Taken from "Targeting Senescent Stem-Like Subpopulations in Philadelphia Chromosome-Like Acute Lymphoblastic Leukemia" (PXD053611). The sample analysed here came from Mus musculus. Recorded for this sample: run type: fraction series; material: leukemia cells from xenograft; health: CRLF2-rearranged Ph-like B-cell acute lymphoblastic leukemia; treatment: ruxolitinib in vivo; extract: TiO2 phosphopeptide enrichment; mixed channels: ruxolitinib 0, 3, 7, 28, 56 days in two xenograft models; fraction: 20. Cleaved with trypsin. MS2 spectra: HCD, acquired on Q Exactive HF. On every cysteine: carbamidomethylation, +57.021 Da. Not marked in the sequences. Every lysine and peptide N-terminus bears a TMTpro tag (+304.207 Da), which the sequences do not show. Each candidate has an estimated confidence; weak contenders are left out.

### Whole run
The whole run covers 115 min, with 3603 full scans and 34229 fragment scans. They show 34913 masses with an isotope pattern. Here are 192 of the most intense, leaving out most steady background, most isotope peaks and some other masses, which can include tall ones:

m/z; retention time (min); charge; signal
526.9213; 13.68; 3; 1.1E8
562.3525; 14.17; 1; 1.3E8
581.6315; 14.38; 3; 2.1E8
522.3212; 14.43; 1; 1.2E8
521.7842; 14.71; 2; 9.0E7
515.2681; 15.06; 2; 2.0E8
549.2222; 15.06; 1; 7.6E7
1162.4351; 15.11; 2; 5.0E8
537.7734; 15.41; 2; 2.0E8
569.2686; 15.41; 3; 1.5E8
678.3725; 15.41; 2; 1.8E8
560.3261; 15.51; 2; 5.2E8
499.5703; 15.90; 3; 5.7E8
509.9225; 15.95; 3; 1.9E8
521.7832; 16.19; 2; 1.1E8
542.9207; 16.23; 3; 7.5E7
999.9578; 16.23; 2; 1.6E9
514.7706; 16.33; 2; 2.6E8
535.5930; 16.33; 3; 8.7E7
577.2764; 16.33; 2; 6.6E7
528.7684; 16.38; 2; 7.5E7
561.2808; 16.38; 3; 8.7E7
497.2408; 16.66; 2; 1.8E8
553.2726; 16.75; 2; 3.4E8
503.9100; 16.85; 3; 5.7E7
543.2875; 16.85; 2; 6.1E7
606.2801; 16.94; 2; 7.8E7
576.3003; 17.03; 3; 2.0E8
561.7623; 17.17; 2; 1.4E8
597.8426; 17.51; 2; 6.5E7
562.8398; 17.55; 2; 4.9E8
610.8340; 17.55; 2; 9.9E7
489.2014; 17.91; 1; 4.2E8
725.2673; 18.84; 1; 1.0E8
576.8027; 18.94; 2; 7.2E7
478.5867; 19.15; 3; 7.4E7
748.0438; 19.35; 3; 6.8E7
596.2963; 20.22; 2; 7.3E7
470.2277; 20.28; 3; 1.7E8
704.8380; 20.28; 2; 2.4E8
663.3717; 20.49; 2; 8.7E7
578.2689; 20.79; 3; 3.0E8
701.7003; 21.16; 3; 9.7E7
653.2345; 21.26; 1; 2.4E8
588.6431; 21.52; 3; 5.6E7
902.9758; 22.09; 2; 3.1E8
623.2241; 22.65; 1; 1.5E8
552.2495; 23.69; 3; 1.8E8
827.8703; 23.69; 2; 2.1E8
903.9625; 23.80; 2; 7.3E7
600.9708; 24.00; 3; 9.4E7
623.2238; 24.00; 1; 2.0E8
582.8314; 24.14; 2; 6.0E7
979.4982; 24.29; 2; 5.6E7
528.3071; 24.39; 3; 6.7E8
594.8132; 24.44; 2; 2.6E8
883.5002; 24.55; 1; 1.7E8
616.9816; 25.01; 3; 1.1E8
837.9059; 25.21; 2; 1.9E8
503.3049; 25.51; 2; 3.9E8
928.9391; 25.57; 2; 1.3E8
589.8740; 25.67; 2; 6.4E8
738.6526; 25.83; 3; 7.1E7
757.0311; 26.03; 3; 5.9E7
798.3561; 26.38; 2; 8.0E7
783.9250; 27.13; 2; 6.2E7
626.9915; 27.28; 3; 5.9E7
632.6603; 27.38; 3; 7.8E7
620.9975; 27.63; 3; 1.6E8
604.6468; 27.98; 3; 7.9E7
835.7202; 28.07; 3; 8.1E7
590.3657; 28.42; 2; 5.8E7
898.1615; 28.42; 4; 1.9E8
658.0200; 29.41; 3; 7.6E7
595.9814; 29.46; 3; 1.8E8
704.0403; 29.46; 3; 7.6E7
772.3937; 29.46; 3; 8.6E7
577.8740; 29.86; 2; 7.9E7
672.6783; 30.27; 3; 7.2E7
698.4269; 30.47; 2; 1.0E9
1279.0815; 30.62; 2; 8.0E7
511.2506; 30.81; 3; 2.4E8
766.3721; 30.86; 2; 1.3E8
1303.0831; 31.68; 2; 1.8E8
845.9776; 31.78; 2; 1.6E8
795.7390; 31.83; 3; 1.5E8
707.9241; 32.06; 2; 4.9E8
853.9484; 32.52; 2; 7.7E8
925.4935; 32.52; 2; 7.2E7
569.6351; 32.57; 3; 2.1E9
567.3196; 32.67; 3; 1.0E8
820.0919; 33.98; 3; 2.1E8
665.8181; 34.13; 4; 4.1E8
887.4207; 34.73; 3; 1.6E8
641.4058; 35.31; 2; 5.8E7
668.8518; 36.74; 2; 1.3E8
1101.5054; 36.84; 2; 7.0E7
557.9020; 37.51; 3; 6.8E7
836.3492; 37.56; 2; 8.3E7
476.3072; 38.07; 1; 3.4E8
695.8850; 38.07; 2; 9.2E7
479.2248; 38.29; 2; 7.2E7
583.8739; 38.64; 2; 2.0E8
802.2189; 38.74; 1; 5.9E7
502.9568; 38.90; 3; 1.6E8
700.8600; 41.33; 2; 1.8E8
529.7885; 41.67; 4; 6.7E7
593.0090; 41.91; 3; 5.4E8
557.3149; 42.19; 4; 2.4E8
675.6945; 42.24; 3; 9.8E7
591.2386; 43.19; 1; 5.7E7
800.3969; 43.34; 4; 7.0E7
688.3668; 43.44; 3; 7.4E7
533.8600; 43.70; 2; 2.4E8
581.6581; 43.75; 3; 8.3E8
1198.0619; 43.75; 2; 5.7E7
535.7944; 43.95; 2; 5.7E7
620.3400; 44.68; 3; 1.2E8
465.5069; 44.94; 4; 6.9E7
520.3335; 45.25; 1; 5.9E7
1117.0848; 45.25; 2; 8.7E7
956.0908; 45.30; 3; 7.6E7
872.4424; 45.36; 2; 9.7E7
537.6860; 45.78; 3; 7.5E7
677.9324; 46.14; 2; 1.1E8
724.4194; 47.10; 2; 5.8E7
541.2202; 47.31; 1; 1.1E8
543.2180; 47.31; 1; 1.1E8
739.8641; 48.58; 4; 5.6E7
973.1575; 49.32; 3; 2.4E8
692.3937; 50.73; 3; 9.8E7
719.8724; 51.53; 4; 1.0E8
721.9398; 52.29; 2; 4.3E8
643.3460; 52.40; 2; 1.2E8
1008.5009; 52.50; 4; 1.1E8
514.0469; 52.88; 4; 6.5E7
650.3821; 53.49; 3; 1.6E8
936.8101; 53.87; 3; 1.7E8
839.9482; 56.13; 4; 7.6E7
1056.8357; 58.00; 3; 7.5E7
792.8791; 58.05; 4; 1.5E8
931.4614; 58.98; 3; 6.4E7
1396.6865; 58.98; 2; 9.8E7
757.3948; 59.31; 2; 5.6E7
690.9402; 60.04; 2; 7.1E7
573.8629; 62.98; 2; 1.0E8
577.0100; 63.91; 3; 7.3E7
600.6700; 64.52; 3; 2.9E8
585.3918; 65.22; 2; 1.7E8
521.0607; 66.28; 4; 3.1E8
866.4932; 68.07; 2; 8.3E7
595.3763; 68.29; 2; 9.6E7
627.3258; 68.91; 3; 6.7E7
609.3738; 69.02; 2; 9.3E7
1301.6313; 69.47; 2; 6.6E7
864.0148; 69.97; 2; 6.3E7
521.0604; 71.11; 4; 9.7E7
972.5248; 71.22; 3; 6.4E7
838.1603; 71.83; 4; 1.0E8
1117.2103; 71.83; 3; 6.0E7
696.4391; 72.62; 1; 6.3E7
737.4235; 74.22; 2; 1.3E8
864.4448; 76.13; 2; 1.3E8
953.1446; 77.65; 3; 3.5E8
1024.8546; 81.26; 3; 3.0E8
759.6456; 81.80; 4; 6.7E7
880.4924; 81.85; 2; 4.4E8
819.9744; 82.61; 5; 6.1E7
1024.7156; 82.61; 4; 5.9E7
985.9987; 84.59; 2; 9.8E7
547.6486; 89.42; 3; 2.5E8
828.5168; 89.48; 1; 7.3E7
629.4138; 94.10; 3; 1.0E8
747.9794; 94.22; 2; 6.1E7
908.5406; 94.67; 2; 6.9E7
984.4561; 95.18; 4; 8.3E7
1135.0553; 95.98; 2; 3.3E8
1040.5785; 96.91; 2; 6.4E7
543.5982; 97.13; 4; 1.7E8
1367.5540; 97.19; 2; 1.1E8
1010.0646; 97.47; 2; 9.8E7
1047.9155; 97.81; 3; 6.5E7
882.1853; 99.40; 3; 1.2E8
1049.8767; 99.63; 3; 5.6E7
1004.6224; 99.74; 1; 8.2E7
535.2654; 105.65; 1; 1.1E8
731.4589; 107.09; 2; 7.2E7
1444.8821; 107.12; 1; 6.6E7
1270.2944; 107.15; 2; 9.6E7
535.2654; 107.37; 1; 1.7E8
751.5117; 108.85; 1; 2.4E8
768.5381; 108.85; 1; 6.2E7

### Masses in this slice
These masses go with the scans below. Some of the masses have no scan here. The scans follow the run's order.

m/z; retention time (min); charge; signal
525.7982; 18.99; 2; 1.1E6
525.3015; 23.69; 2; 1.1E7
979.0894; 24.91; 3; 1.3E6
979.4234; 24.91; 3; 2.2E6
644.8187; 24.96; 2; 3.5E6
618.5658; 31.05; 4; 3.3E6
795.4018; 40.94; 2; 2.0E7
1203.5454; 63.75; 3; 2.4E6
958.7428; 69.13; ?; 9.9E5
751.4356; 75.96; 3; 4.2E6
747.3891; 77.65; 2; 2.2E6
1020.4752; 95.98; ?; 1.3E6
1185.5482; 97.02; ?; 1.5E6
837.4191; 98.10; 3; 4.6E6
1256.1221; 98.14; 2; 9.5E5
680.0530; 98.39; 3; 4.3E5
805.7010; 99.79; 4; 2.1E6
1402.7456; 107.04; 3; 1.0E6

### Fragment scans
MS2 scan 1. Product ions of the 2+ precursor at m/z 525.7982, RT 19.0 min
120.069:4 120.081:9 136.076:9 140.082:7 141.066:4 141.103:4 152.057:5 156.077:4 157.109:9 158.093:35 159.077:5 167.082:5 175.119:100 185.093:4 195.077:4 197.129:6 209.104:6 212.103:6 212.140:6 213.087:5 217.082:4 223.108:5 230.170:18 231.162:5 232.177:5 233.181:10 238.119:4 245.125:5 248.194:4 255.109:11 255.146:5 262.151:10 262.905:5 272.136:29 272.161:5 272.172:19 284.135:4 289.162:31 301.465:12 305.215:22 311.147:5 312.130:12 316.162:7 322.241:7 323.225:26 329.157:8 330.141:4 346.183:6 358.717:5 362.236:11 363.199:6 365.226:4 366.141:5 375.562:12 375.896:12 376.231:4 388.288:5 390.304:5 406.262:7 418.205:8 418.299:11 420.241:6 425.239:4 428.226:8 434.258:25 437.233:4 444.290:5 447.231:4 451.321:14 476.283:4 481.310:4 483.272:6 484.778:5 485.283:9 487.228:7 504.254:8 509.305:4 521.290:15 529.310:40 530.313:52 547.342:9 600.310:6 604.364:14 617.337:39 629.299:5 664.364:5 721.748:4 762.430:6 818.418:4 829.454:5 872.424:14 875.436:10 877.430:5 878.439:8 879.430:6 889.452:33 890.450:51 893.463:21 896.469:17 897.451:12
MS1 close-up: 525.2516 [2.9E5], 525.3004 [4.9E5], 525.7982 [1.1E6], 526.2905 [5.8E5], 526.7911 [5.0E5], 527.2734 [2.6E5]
Suggested sequence: ELGTGNR (0.99)
Identified fragments:
m/z 175.119: y1+
m/z 617.337: y6+
m/z 158.093: y1-NH3+
m/z 289.162: y2+
m/z 272.136: y2-NH3+
m/z 434.258: b1+
m/z 305.215: tag ion
m/z 604.364: b3+
m/z 547.342: b2+
m/z 157.109: y1-H2O+
m/z 329.157: y3-NH3+
m/z 504.254: y5+
m/z 406.262: a1+
m/z 487.228: y5-NH3+
m/z 600.310: y6-NH3+
m/z 762.430: b5+
m/z 346.183: y3+
m/z 272.161: internal-LGT
m/z 447.231: y4+
m/z 330.141: internal-GTGN

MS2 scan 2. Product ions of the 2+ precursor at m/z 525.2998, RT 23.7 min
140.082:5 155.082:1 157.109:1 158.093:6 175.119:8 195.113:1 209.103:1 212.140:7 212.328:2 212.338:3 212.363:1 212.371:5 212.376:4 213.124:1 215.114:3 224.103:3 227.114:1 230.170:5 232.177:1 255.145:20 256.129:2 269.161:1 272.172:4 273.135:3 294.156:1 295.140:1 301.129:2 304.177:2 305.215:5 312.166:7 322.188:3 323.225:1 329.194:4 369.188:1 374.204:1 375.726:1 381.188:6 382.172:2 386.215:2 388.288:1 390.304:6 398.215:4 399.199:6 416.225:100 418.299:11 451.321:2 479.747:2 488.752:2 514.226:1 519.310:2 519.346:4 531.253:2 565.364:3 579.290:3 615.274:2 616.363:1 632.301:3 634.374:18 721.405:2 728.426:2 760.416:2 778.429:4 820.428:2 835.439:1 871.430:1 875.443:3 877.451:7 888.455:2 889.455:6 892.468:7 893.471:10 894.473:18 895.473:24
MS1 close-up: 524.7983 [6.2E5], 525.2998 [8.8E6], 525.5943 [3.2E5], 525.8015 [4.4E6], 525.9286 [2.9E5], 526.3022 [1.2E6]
Suggested sequence: ITDSGPR (0.99)
Identified fragments:
m/z 416.225: y4+
m/z 255.145: y2-NH3+
m/z 634.374: b3+
m/z 418.299: b1+
m/z 175.119: y1+
m/z 312.166: y3-NH3+
m/z 158.093: y1-NH3+
m/z 399.199: y4-NH3+
m/z 390.304: a1+
m/z 305.215: tag ion
m/z 329.194: y3+
m/z 272.172: y2+
m/z 398.215: y4-H2O+
m/z 519.346: b2+
m/z 778.429: b5+
m/z 632.301: y6+
m/z 721.405: b4+
m/z 760.416: b5-H2O+
m/z 615.274: y6-NH3+
m/z 531.253: y5+
m/z 155.082: internal-GP
m/z 514.226: y5-NH3+
m/z 616.363: b3-H2O+
m/z 157.109: y1-H2O+

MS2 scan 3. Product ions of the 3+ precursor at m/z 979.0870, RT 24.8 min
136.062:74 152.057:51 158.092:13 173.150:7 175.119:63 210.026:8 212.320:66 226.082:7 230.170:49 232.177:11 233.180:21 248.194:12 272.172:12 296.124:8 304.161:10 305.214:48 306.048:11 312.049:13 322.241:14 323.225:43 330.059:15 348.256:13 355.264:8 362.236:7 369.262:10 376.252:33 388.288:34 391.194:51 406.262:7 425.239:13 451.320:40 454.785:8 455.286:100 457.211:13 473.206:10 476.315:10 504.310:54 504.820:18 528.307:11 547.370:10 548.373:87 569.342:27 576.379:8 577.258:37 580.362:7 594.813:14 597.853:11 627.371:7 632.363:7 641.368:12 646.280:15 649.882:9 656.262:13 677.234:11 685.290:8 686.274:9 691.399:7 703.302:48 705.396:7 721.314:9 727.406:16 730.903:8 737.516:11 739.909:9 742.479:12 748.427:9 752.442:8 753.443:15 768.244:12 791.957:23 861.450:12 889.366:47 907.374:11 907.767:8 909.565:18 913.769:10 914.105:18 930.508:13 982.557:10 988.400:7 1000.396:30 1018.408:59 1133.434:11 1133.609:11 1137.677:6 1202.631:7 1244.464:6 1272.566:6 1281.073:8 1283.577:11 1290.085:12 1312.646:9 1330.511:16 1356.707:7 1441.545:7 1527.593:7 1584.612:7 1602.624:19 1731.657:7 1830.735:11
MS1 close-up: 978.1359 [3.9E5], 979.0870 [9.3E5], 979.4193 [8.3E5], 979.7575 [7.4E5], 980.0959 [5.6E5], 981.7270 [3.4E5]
Suggested sequence: KGDVEGSQS(ph)QDEGEGS(ph)GESER (0.95); or KGDVEGS(ph)QSQDEGEGS(ph)GESER (0.05)
The site of the modification is ambiguous.
Identified fragments (top candidate):
m/z 455.286: b3++
m/z 175.119: y1+
m/z 1018.408: y10-H3PO4+
m/z 391.194: y3+
m/z 305.214: tag ion
m/z 703.302: y7-H3PO4+
m/z 889.366: y9-H3PO4+
m/z 577.258: y5+
m/z 569.342: b5++
m/z 909.565: b3+
m/z 504.820: b4++
m/z 646.280: y6-H3PO4+
m/z 158.092: y1-NH3+
m/z 861.450: b11-H3PO4++
m/z 641.368: b7++
m/z 1133.434: y11-H3PO4+
m/z 597.853: b6++
m/z 737.516: b1+
m/z 304.161: y2+
m/z 369.262: b1++
m/z 739.909: b9-H3PO4++
m/z 632.363: b7-H2O++
m/z 705.396: b8++
m/z 1137.677: b5+

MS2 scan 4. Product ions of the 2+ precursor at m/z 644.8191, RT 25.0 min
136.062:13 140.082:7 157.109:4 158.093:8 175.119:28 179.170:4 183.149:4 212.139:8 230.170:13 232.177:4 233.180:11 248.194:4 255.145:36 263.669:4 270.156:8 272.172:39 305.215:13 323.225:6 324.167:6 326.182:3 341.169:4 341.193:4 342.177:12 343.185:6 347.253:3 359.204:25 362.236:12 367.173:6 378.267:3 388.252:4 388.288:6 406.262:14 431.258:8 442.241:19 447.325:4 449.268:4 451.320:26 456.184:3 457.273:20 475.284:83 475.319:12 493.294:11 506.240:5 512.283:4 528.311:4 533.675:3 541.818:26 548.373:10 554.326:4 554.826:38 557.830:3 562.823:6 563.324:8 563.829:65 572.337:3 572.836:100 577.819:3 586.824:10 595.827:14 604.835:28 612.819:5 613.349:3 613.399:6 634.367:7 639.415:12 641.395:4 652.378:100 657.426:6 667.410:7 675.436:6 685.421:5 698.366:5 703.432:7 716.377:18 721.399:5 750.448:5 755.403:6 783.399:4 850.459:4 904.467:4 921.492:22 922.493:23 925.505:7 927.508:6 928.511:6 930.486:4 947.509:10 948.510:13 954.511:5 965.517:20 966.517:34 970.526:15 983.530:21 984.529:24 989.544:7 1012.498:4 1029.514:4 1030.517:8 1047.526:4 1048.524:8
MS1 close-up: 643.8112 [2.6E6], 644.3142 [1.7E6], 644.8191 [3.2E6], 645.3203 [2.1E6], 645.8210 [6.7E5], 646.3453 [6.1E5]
Suggested sequence: TS(ph)PIM(ox)SPR (0.99)
Identified fragments:
m/z 652.378: y6-CH4SO+
m/z 475.284: b2-H3PO4+
m/z 272.172: y2+
m/z 255.145: y2-NH3+
m/z 175.119: y1+
m/z 359.204: y3+
m/z 442.241: y4-CH4SO+
m/z 716.377: y6+
m/z 595.827: parent-H3PO4++
m/z 406.262: b1+
m/z 305.215: tag ion
m/z 342.177: y3-NH3+
m/z 158.093: y1-NH3+
m/z 755.403: a4+
m/z 506.240: y4+
m/z 685.421: b4-H3PO4+
m/z 612.819: parent-CH4SO++
m/z 698.366: y6-H2O+
m/z 783.399: b4+
m/z 157.109: y1-H2O+
m/z 341.193: y3-H2O+
m/z 378.267: a1+
m/z 572.337: b3-H3PO4+

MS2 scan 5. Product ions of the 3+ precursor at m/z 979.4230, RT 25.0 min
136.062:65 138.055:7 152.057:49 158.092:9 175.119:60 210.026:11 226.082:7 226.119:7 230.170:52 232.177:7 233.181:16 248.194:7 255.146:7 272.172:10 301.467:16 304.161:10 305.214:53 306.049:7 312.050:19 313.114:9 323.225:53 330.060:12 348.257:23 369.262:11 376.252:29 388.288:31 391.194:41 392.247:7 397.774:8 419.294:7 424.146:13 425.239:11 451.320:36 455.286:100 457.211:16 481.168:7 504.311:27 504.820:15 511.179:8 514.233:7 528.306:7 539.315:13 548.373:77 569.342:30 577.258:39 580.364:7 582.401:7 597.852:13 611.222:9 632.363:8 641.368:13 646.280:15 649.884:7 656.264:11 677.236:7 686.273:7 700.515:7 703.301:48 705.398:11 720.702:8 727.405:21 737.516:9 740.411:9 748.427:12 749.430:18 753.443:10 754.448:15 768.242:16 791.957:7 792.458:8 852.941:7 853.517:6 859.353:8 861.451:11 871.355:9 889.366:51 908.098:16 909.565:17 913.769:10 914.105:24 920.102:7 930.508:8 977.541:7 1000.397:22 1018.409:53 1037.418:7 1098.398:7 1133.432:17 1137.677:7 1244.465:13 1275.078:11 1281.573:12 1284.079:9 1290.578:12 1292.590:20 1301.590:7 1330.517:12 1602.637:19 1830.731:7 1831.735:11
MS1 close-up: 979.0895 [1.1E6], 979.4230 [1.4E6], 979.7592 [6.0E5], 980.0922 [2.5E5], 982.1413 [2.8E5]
Suggested sequence: KGDVEGSQS(ph)QDEGEGS(ph)GESER as its M+1 isotope (0.95)
Identified fragments:
m/z 455.286: b3++
m/z 175.119: y1+
m/z 1018.409: y10-H3PO4+
m/z 305.214: tag ion
m/z 889.366: y9-H3PO4+
m/z 703.301: y7-H3PO4+
m/z 391.194: y3+
m/z 577.258: y5+
m/z 569.342: b5++
m/z 909.565: b3+
m/z 1133.432: y11-H3PO4+
m/z 504.820: b4++
m/z 646.280: y6-H3PO4+
m/z 641.368: b7++
m/z 597.852: b6++
m/z 861.451: b11-H3PO4++
m/z 369.262: b1++
m/z 705.398: b8++
m/z 304.161: y2+
m/z 158.092: y1-NH3+
m/z 737.516: b1+
m/z 632.363: b7-H2O++
m/z 397.774: b2++
m/z 1137.677: b5+

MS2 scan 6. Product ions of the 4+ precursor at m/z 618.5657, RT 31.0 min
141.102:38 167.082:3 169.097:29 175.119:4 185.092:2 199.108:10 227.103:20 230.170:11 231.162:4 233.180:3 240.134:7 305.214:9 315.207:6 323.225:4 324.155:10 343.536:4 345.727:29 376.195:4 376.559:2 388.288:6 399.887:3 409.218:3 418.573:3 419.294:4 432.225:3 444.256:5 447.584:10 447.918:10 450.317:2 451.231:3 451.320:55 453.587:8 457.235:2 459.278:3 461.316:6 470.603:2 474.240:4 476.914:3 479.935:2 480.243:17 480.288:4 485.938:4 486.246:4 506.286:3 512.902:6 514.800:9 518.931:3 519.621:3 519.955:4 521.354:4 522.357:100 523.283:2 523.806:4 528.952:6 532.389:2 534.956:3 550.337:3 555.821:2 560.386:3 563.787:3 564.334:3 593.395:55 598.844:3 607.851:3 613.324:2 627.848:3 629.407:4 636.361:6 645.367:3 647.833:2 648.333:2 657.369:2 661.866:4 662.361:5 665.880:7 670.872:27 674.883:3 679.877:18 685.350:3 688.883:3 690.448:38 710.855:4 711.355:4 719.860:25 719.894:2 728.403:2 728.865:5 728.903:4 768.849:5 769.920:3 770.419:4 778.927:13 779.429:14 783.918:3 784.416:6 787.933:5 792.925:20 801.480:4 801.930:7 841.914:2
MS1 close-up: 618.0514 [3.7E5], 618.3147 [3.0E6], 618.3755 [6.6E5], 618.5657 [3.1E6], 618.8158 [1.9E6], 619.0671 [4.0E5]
Suggested sequence: RVS(ph)SSRS(ph)VSGSPEPAAK as its M+1 isotope (0.50); or RVS(ph)SSRSVSGS(ph)PEPAAK as its M+1 isotope (0.15); or RVS(ph)SSRSVS(ph)GSPEPAAK as its M+1 isotope (0.10); or RVS(ph)SS(ph)RSVSGSPEPAAK as its M+1 isotope (0.05)
The site of the modification is ambiguous.
Identified fragments (top candidate):
m/z 522.357: y2+
m/z 451.320: y1+
m/z 593.395: y3+
m/z 690.448: y4+
m/z 345.727: y4++
m/z 324.155: internal-PEP
m/z 305.214: tag ion
m/z 240.134: internal-PAA
m/z 461.316: b1+
m/z 315.207: b3-H3PO4++
m/z 768.849: b11-H2O++
m/z 728.865: b11-H3PO4++
m/z 231.162: b1++
m/z 801.480: y5-H2O+
m/z 480.288: b6-H3PO4++
m/z 629.407: b3-H3PO4+
m/z 685.350: b10-H3PO4++
m/z 560.386: b2+
m/z 563.787: b7-H3PO4++
m/z 451.231: b5++
m/z 532.389: a2+
m/z 613.324: b8-H3PO4++
m/z 841.914: b13-H3PO4++

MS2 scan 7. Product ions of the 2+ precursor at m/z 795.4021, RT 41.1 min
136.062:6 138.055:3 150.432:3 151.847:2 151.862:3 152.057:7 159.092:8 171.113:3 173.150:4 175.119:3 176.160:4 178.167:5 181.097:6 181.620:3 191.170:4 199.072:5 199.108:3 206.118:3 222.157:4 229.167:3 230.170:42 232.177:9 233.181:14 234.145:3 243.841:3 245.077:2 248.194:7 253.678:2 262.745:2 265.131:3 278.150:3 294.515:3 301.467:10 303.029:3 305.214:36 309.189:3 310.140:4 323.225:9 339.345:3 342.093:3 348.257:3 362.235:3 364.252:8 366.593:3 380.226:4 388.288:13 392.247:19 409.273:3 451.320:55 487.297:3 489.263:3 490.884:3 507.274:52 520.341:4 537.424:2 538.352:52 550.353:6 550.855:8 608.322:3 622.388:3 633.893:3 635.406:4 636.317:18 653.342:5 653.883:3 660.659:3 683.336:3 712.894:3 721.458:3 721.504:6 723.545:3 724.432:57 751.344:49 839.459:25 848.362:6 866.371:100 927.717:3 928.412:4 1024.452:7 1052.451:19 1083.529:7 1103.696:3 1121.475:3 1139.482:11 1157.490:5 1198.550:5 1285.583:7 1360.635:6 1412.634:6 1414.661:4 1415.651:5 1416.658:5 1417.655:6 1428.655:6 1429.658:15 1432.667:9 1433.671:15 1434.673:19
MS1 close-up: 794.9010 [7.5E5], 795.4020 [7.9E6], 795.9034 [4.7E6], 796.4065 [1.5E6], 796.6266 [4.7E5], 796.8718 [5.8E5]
Suggested sequence: SDEDDWSK (0.99)
Identified fragments:
m/z 866.371: b5+
m/z 724.432: y3+
m/z 451.320: y1+
m/z 538.352: y2+
m/z 507.274: b2+
m/z 751.344: b4+
m/z 305.214: tag ion
m/z 839.459: y4+
m/z 1052.451: b6+
m/z 392.247: b1+
m/z 636.317: b3+
m/z 1139.482: b7+
m/z 364.252: a1+
m/z 159.092: imm W
m/z 1024.452: a6+
m/z 1083.529: y6+
m/z 848.362: b5-H2O+
m/z 1198.550: y7+
m/z 520.341: y2-H2O+
m/z 1121.475: b7-H2O+
m/z 608.322: a3+
m/z 489.263: b2-H2O+
m/z 245.077: internal-DE

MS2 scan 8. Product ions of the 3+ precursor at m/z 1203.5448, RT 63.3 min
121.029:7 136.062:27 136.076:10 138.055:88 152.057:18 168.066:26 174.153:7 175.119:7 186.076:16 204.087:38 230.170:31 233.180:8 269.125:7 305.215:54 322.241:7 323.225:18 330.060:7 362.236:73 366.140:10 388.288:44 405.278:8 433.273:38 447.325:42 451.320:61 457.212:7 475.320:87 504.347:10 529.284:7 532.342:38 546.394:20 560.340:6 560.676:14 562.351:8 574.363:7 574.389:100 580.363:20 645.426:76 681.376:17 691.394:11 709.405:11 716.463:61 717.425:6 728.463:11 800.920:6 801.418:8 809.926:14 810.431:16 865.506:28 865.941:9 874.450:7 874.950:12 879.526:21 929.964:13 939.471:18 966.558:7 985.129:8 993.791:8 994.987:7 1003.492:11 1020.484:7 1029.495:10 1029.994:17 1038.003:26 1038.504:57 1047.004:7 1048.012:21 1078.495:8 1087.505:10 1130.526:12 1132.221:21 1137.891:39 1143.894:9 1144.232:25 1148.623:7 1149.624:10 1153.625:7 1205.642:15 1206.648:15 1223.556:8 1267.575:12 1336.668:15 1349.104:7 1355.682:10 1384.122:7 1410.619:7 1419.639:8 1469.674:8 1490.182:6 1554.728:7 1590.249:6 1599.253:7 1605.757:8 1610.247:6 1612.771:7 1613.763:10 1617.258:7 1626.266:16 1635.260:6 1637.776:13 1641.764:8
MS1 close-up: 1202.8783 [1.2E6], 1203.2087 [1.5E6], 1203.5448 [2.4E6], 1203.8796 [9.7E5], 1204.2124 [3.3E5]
Suggested sequence: GLVAAYSGES(ph)DS(ph)EEEQERGGPEREEK as its M+2 isotope (0.65); or GLVAAYS(ph)GESDS(ph)EEEQERGGPEREEK as its M+2 isotope (0.30)
The site of the modification is ambiguous.
Identified fragments (top candidate):
m/z 574.389: b3+
m/z 475.320: b2+
m/z 645.426: b4+
m/z 362.236: b1+
m/z 716.463: b5+
m/z 451.320: y1+
m/z 1038.504: y15-H3PO4++ isotope
m/z 305.215: tag ion
m/z 447.325: a2+
m/z 865.506: y4+
m/z 1038.003: y15-H3PO4++
m/z 879.526: b6+
m/z 580.363: y2+
m/z 546.394: a3+
m/z 681.376: y9++
m/z 810.431: y11++ isotope
m/z 1206.648: y8+ isotope
m/z 1205.642: y8+
m/z 1336.668: b11-H3PO4+
m/z 809.926: y11++
m/z 929.964: y13-H2O++
m/z 874.950: y12++ isotope
m/z 709.405: y3+
m/z 691.394: y3-H2O+
m/z 1003.492: y14++
m/z 1149.624: y7+ isotope
m/z 136.076: imm Y
m/z 865.941: y12-NH3++
m/z 801.418: y11-NH3++
m/z 562.351: y2-H2O+
m/z 966.558: b7+
m/z 874.450: y12++
m/z 1148.623: y7+
m/z 800.920: y11-H2O++

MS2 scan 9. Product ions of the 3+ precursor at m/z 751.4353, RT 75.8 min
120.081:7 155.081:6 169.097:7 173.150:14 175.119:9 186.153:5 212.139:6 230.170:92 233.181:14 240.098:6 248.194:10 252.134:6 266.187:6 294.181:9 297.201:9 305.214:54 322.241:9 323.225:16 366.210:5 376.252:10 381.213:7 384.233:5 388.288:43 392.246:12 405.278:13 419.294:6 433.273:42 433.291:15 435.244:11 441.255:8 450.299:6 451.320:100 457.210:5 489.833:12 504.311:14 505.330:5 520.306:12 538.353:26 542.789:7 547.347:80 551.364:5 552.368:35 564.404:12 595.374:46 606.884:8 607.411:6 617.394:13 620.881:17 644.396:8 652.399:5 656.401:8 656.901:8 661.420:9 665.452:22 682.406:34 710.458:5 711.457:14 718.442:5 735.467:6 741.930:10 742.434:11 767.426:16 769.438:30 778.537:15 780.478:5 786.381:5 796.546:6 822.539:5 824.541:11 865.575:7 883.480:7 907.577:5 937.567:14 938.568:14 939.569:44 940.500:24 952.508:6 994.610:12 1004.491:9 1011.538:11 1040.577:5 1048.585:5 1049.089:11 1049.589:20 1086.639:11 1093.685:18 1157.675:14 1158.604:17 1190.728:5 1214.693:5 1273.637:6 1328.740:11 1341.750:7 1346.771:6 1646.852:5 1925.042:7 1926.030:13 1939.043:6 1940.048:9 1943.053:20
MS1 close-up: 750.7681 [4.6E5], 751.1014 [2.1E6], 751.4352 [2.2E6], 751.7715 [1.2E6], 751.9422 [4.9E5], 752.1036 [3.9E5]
Suggested sequence: QKLDFAGNSSGSK as its M+1 isotope (0.99)
Identified fragments:
m/z 451.320: y1+
m/z 547.347: b4++
m/z 305.214: tag ion
m/z 595.374: y3+
m/z 433.273: b1+
m/z 682.406: y4+
m/z 769.438: y5+
m/z 538.353: y2+
m/z 940.500: y7+
m/z 1093.685: b4+
m/z 1158.604: y9+
m/z 620.881: b5++
m/z 433.291: b2++
m/z 405.278: a1+
m/z 489.833: b3++
m/z 742.434: b8++ isotope
m/z 1011.538: y8+
m/z 741.930: b8++
m/z 661.420: internal-KLD
m/z 656.901: b6++ isotope
m/z 656.401: b6++
m/z 865.575: b2+
m/z 883.480: y6+
m/z 120.081: imm F
m/z 1273.637: y10+

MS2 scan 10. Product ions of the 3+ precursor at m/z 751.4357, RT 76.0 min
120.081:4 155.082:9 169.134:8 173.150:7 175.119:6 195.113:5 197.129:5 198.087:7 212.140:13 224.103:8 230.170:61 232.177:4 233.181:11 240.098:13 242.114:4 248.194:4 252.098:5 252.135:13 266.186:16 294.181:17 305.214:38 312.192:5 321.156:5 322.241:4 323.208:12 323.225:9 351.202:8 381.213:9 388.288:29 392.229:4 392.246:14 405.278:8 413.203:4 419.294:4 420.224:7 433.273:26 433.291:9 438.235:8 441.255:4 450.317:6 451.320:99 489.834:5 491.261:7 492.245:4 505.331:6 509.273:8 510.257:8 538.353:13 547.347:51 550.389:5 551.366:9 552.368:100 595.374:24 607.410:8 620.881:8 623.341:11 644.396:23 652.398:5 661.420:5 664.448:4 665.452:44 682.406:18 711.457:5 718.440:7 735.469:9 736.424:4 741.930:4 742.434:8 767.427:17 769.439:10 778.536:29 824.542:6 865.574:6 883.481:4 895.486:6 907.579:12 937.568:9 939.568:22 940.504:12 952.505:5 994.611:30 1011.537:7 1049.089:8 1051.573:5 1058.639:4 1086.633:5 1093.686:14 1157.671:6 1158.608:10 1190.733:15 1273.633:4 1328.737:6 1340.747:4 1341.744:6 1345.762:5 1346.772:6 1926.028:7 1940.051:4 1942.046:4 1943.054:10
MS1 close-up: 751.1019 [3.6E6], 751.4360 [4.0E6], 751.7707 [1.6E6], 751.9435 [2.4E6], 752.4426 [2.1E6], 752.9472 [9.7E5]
Suggested sequence: QKLDFAGNSSGSK as its M+1 isotope (0.99)
Identified fragments:
m/z 451.320: y1+
m/z 547.347: b4++
m/z 305.214: tag ion
m/z 433.273: b1+
m/z 595.374: y3+
m/z 682.406: y4+
m/z 1093.686: b4+
m/z 538.353: y2+
m/z 940.504: y7+
m/z 1158.608: y9+
m/z 769.439: y5+
m/z 433.291: b2++
m/z 620.881: b5++
m/z 742.434: b8++ isotope
m/z 405.278: a1+
m/z 1011.537: y8+
m/z 865.574: b2+
m/z 489.834: b3++
m/z 661.420: internal-KLD
m/z 1273.633: y10+
m/z 883.481: y6+
m/z 741.930: b8++
m/z 120.081: imm F

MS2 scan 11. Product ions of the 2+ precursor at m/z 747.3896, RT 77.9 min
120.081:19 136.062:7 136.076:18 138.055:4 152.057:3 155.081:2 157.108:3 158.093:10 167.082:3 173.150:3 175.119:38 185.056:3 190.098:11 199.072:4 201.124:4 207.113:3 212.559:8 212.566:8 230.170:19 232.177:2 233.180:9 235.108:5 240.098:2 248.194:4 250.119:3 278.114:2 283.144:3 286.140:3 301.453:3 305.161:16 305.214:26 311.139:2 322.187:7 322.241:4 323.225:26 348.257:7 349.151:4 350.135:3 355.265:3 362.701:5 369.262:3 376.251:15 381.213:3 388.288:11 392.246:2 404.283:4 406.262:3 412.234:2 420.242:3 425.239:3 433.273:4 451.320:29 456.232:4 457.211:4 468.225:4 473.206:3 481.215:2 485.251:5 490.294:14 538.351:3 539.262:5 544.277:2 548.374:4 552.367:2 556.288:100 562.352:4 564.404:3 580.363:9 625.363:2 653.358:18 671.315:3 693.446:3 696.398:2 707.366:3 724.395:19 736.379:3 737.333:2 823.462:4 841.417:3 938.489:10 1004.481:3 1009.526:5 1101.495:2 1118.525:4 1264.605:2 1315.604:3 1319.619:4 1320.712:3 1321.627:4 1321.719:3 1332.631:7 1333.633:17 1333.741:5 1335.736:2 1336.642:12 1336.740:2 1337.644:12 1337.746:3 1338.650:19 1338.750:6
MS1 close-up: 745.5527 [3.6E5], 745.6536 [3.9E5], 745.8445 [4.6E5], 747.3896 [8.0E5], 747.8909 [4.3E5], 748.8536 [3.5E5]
Suggested sequence: ANYAVDAYFR (0.99)
Identified fragments:
m/z 556.288: y4+
m/z 175.119: y1+
m/z 305.214: tag ion
m/z 120.081: imm F
m/z 724.395: b4+
m/z 136.076: imm Y
m/z 653.358: b3+
m/z 305.161: y2-NH3+
m/z 376.251: b1+
m/z 490.294: b2+
m/z 938.489: b6+
m/z 158.093: y1-NH3+
m/z 322.187: y2+
m/z 348.257: a1+
m/z 1009.526: b7+
m/z 485.251: y3+
m/z 539.262: y4-NH3+
m/z 235.108: internal-YA
m/z 349.151: internal-NYA
m/z 468.225: y3-NH3+
m/z 823.462: b5+
m/z 1118.525: y9+
m/z 207.113: internal-YA-CO
m/z 283.144: internal-YF-CO
m/z 841.417: y7+
m/z 1004.481: y8+
m/z 671.315: y5+
m/z 157.108: y1-H2O+
m/z 350.135: internal-DAY
m/z 286.140: internal-AVD
m/z 250.119: internal-NY-CO
m/z 707.366: b4-NH3+
m/z 311.139: internal-YF
m/z 278.114: internal-NY
m/z 696.398: a4+
m/z 1101.495: y9-NH3+
m/z 625.363: a3+

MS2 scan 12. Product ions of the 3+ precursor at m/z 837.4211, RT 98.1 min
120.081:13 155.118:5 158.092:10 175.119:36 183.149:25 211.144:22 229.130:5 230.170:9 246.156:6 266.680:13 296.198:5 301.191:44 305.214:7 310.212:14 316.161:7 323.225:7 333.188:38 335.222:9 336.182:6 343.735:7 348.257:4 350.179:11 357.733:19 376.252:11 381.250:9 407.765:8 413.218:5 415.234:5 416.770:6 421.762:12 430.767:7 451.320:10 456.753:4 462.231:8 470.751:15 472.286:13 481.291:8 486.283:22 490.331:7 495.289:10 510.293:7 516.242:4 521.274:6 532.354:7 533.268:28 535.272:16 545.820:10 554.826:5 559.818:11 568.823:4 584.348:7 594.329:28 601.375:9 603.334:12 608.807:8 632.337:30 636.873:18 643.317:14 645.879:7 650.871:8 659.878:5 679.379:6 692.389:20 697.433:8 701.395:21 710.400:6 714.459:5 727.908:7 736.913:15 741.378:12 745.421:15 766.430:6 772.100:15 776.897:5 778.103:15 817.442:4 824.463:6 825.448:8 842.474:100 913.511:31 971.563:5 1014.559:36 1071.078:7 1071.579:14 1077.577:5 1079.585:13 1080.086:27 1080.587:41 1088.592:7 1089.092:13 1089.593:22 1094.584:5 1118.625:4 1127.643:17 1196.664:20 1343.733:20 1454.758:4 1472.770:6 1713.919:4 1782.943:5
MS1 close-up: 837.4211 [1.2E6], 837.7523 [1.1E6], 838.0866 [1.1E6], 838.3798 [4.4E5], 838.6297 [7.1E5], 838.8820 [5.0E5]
Suggested sequence: ARS(ph)IQEFS(ph)LTAPLVAESAR (0.99)
Identified fragments:
m/z 842.474: y8+
m/z 301.191: b3-H3PO4++
m/z 333.188: y3+
m/z 175.119: y1+
m/z 1014.559: y10+
m/z 913.511: y9+
m/z 632.337: y6+
m/z 533.268: y5+
m/z 183.149: internal-PL-CO
m/z 486.283: b6-H3PO4++
m/z 211.144: internal-PL
m/z 1196.664: y12-H3PO4+
m/z 1343.733: y13-H3PO4+
m/z 357.733: b4-H3PO4++
m/z 1127.643: y11+
m/z 535.272: b6++
m/z 470.751: b5++
m/z 745.421: y7+
m/z 643.317: b8-H3PO4++
m/z 310.212: internal-PLV
m/z 266.680: b2++
m/z 120.081: imm F
m/z 421.762: b5-H3PO4++
m/z 559.818: b7-H3PO4++
m/z 350.179: b3++
m/z 376.252: b1+
m/z 158.092: y1-NH3+
m/z 381.250: internal-APLV
m/z 601.375: b3-H3PO4+
m/z 462.231: y4+
m/z 608.807: b7++
m/z 825.448: y8-NH3+
m/z 305.214: tag ion
m/z 316.161: y3-NH3+
m/z 510.293: internal-PLVAE
m/z 532.354: b2+
m/z 1472.770: y14-H3PO4+
m/z 246.156: y2+
m/z 824.463: y8-H2O+
m/z 971.563: b6-H3PO4+
m/z 229.130: y2-NH3+
m/z 714.459: b4-H3PO4+
m/z 1118.625: b7-H3PO4+
m/z 516.242: y5-NH3+
m/z 348.257: a1+
m/z 1713.919: y16-H3PO4+

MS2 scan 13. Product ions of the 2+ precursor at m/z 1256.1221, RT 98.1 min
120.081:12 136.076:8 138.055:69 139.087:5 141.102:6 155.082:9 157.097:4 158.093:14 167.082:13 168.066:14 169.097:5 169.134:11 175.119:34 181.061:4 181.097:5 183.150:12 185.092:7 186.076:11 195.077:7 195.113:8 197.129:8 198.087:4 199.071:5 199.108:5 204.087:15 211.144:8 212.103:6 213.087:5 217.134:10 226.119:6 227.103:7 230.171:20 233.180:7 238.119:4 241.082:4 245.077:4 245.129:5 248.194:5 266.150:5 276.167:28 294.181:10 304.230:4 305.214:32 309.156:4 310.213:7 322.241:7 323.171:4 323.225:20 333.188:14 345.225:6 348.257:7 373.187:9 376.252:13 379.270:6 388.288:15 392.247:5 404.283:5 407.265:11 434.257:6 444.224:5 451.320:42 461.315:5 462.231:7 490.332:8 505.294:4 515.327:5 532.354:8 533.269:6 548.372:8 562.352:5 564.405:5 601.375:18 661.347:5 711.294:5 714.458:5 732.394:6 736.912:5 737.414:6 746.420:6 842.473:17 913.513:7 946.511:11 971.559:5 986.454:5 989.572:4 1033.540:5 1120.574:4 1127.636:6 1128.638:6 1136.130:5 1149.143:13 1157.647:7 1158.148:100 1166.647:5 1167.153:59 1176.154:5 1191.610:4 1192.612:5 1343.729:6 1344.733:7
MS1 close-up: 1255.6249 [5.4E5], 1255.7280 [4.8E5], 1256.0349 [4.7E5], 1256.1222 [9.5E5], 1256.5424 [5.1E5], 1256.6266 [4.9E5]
Suggested sequence: ARS(ph)IQEFS(ph)LTAPLVAESAR as its M+1 isotope (0.85); or ARS(ph)IQEFSLT(ph)APLVAESAR as its M+1 isotope (0.15)
The site of the modification is ambiguous.
Identified fragments (top candidate):
m/z 175.119: y1+
m/z 305.214: tag ion
m/z 601.375: b3-H3PO4+
m/z 842.473: y8+
m/z 333.188: y3+
m/z 158.093: y1-NH3+
m/z 376.252: b1+
m/z 120.081: imm F
m/z 532.354: b2+
m/z 1344.733: y13-H3PO4+ isotope
m/z 348.257: a1+
m/z 913.513: y9+
m/z 462.231: y4+
m/z 533.269: y5+
m/z 1343.729: y13-H3PO4+
m/z 1128.638: y11+ isotope
m/z 1127.636: y11+
m/z 515.327: b2-NH3+
m/z 971.559: b6-H3PO4+
m/z 714.458: b4-H3PO4+
m/z 444.224: y4-H2O+

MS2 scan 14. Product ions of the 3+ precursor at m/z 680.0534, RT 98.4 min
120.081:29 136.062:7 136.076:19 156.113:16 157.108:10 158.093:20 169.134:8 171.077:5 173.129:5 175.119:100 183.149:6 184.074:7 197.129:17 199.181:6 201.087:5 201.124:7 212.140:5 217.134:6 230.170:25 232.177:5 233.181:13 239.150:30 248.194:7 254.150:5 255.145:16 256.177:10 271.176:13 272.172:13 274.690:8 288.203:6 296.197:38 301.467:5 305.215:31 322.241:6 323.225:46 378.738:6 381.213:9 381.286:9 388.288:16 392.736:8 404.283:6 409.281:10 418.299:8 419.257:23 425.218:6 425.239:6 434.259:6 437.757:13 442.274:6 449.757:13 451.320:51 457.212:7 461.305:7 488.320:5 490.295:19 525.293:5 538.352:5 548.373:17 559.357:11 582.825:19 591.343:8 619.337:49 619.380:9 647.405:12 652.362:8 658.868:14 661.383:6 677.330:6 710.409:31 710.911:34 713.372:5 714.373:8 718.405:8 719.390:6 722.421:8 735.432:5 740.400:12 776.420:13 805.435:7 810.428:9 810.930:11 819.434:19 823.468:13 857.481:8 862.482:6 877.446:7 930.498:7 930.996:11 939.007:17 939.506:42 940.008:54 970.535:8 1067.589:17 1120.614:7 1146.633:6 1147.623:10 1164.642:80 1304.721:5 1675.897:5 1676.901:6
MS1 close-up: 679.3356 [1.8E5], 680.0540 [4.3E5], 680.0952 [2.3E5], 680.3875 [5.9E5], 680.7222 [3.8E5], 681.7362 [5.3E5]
Suggested sequence: NAEVRPPFTYASLIR (0.99)
Identified fragments:
m/z 175.119: y1+
m/z 1164.642: y10+
m/z 619.337: b3+
m/z 710.911: y12++ isotope
m/z 710.409: y12++
m/z 305.215: tag ion
m/z 120.081: imm F
m/z 419.257: b1+
m/z 158.093: y1-NH3+
m/z 819.434: b12++
m/z 136.076: imm Y
m/z 490.295: b2+
m/z 582.825: y10++
m/z 1067.589: y9+
m/z 658.868: b9++
m/z 823.468: y7+
m/z 271.176: y2-NH3+
m/z 437.757: b5++
m/z 740.400: b10++
m/z 559.357: y5+
m/z 810.930: b12-H2O++ isotope
m/z 1147.623: y10-NH3+
m/z 256.177: internal-VR
m/z 157.108: y1-H2O+
m/z 810.428: b12-H2O++
m/z 857.481: b5-NH3+
m/z 722.421: y6+
m/z 652.362: y11-NH3++
m/z 970.535: y8+
m/z 591.343: a3+
m/z 718.405: b4+
m/z 201.124: internal-SL
m/z 677.330: internal-PPFTYA
m/z 1146.633: y10-H2O+
m/z 288.203: y2+
m/z 201.087: internal-AE
m/z 488.320: y4+
m/z 525.293: y9-H2O++
m/z 173.129: internal-SL-CO

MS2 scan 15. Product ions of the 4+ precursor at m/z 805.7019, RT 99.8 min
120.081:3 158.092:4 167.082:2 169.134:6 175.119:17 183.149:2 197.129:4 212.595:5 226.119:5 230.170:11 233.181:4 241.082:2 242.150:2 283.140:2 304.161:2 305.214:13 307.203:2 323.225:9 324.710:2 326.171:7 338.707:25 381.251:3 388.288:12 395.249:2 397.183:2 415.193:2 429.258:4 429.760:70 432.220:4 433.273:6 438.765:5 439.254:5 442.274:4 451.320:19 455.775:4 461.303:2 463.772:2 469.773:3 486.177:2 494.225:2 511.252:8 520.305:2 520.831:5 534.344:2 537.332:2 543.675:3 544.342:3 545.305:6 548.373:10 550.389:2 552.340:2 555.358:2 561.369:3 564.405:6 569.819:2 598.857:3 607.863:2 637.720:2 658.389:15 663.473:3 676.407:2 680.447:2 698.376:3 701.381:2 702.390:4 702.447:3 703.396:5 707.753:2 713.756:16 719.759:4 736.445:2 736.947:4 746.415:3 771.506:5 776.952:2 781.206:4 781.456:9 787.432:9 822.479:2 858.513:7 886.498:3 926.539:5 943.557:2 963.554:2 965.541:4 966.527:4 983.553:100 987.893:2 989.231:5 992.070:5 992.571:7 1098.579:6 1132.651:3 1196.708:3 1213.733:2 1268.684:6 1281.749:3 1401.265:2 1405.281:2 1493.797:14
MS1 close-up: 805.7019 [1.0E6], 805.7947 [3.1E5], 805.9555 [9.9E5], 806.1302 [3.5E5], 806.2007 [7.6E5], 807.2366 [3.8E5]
Suggested sequence: QSRIS(ph)PIQKPQGLDPVEILQER (0.99)
Identified fragments:
m/z 983.553: y8+
m/z 429.760: b5-H3PO4++
m/z 338.707: b3++
m/z 175.119: y1+
m/z 658.389: y5+
m/z 1493.797: y13+
m/z 305.214: tag ion
m/z 781.456: parent-H3PO4++++ isotope
m/z 787.432: y6+
m/z 511.252: internal-PQGLD
m/z 858.513: b5-H3PO4+
m/z 326.171: internal-LDP
m/z 433.273: b1+
m/z 1268.684: y11+
m/z 545.305: y4+
m/z 169.134: internal-PV-CO
m/z 1098.579: y9+
m/z 439.254: internal-PVEI
m/z 771.506: internal-PIQK
m/z 226.119: internal-PQ
m/z 197.129: internal-PV
m/z 781.206: parent-H3PO4++++
m/z 158.092: y1-NH3+
m/z 966.527: y8-NH3+
m/z 432.220: y3+
m/z 965.541: y8-H2O+
m/z 746.415: b14+++
m/z 598.857: b8-H3PO4++
m/z 561.369: internal-QK
m/z 1196.708: b8-H3PO4+
m/z 1132.651: y17++
m/z 886.498: y7+
m/z 520.305: b2+
m/z 963.554: y14++
m/z 304.161: y2+
m/z 242.150: internal-IQ
m/z 552.340: internal-PVEIL
m/z 676.407: b3+
m/z 415.193: y3-NH3+
m/z 283.140: internal-PQG
m/z 395.249: b4++

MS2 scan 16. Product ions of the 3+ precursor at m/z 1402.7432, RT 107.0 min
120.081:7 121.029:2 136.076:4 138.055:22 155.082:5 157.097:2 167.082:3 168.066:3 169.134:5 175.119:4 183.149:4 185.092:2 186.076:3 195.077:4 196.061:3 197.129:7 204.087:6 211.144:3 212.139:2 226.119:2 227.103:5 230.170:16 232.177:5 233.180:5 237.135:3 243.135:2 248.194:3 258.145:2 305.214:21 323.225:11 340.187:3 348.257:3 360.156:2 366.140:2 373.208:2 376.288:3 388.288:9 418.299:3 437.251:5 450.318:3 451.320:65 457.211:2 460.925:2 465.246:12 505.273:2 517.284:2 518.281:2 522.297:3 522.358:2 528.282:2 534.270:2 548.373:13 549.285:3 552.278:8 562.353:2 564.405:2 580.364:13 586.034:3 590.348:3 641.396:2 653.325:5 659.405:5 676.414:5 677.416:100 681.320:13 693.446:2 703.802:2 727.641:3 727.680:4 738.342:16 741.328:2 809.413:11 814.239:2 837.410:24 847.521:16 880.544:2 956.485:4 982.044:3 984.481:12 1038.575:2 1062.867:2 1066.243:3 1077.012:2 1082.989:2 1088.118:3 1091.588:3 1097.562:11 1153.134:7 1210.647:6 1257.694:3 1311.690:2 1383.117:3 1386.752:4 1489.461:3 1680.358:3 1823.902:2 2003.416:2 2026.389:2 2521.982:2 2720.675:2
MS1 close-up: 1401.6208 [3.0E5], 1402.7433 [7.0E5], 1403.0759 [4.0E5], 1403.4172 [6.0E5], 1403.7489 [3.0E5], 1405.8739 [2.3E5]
Suggested sequence: CSEGVFLLTTTPRPVIVEPLEQ(deam)LDDEDGLPEK (0.70); or CSEGVFLLTTTPRPVIVEPLEQLDDEDGLPEK as its M+1 isotope (0.15)
Either deamidation, or the instrument picked a heavier isotope.
Identified fragments (top candidate):
m/z 677.416: y3+
m/z 451.320: y1+
m/z 837.410: b5+
m/z 305.214: tag ion
m/z 738.342: b4+
m/z 847.521: y5+
m/z 681.320: b3+
m/z 580.364: y2+
m/z 465.246: b1+
m/z 984.481: b6+
m/z 809.413: a5+
m/z 1097.562: b7+
m/z 552.278: b2+
m/z 120.081: imm F
m/z 197.129: internal-PV
m/z 1210.647: b8+
m/z 659.405: y3-H2O+
m/z 437.251: a1+
m/z 227.103: internal-EP
m/z 169.134: internal-PV-CO
m/z 653.325: a3+
m/z 183.149: internal-PL-CO
m/z 956.485: a6+
m/z 1386.752: b22++
m/z 211.144: internal-PL
m/z 340.187: internal-EPL
m/z 1091.588: y7+
m/z 1257.694: b20++
m/z 1680.358: b27++
m/z 1088.118: b17++
m/z 982.044: b15++
m/z 157.097: internal-GV
m/z 1038.575: b16++
m/z 243.135: internal-LE
m/z 534.270: b2-H2O+
m/z 1311.690: b9+
m/z 562.353: y2-H2O+

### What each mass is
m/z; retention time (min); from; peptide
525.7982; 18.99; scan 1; ELGTGNR
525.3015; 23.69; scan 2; ITDSGPR
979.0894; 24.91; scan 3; KGDVEGSQS(ph)QDEGEGS(ph)GESER (site uncertain)
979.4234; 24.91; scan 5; KGDVEGSQS(ph)QDEGEGS(ph)GESER as its M+1 isotope
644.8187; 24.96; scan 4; TS(ph)PIM(ox)SPR
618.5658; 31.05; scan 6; RVS(ph)SSRS(ph)VSGSPEPAAK as its M+1 isotope (site uncertain)
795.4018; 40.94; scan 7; SDEDDWSK
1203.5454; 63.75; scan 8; GLVAAYSGES(ph)DS(ph)EEEQERGGPEREEK as its M+2 isotope (site uncertain)
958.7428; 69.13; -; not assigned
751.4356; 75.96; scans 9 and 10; QKLDFAGNSSGSK as its M+1 isotope
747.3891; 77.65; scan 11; ANYAVDAYFR
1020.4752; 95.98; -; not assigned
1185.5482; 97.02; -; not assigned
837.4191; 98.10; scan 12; ARS(ph)IQEFS(ph)LTAPLVAESAR
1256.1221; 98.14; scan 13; ARS(ph)IQEFS(ph)LTAPLVAESAR as its M+1 isotope (site uncertain)
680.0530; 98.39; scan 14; NAEVRPPFTYASLIR
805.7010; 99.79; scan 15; QSRIS(ph)PIQKPQGLDPVEILQER
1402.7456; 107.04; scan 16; CSEGVFLLTTTPRPVIVEPLEQ(deam)LDDEDGLPEK (uncertain)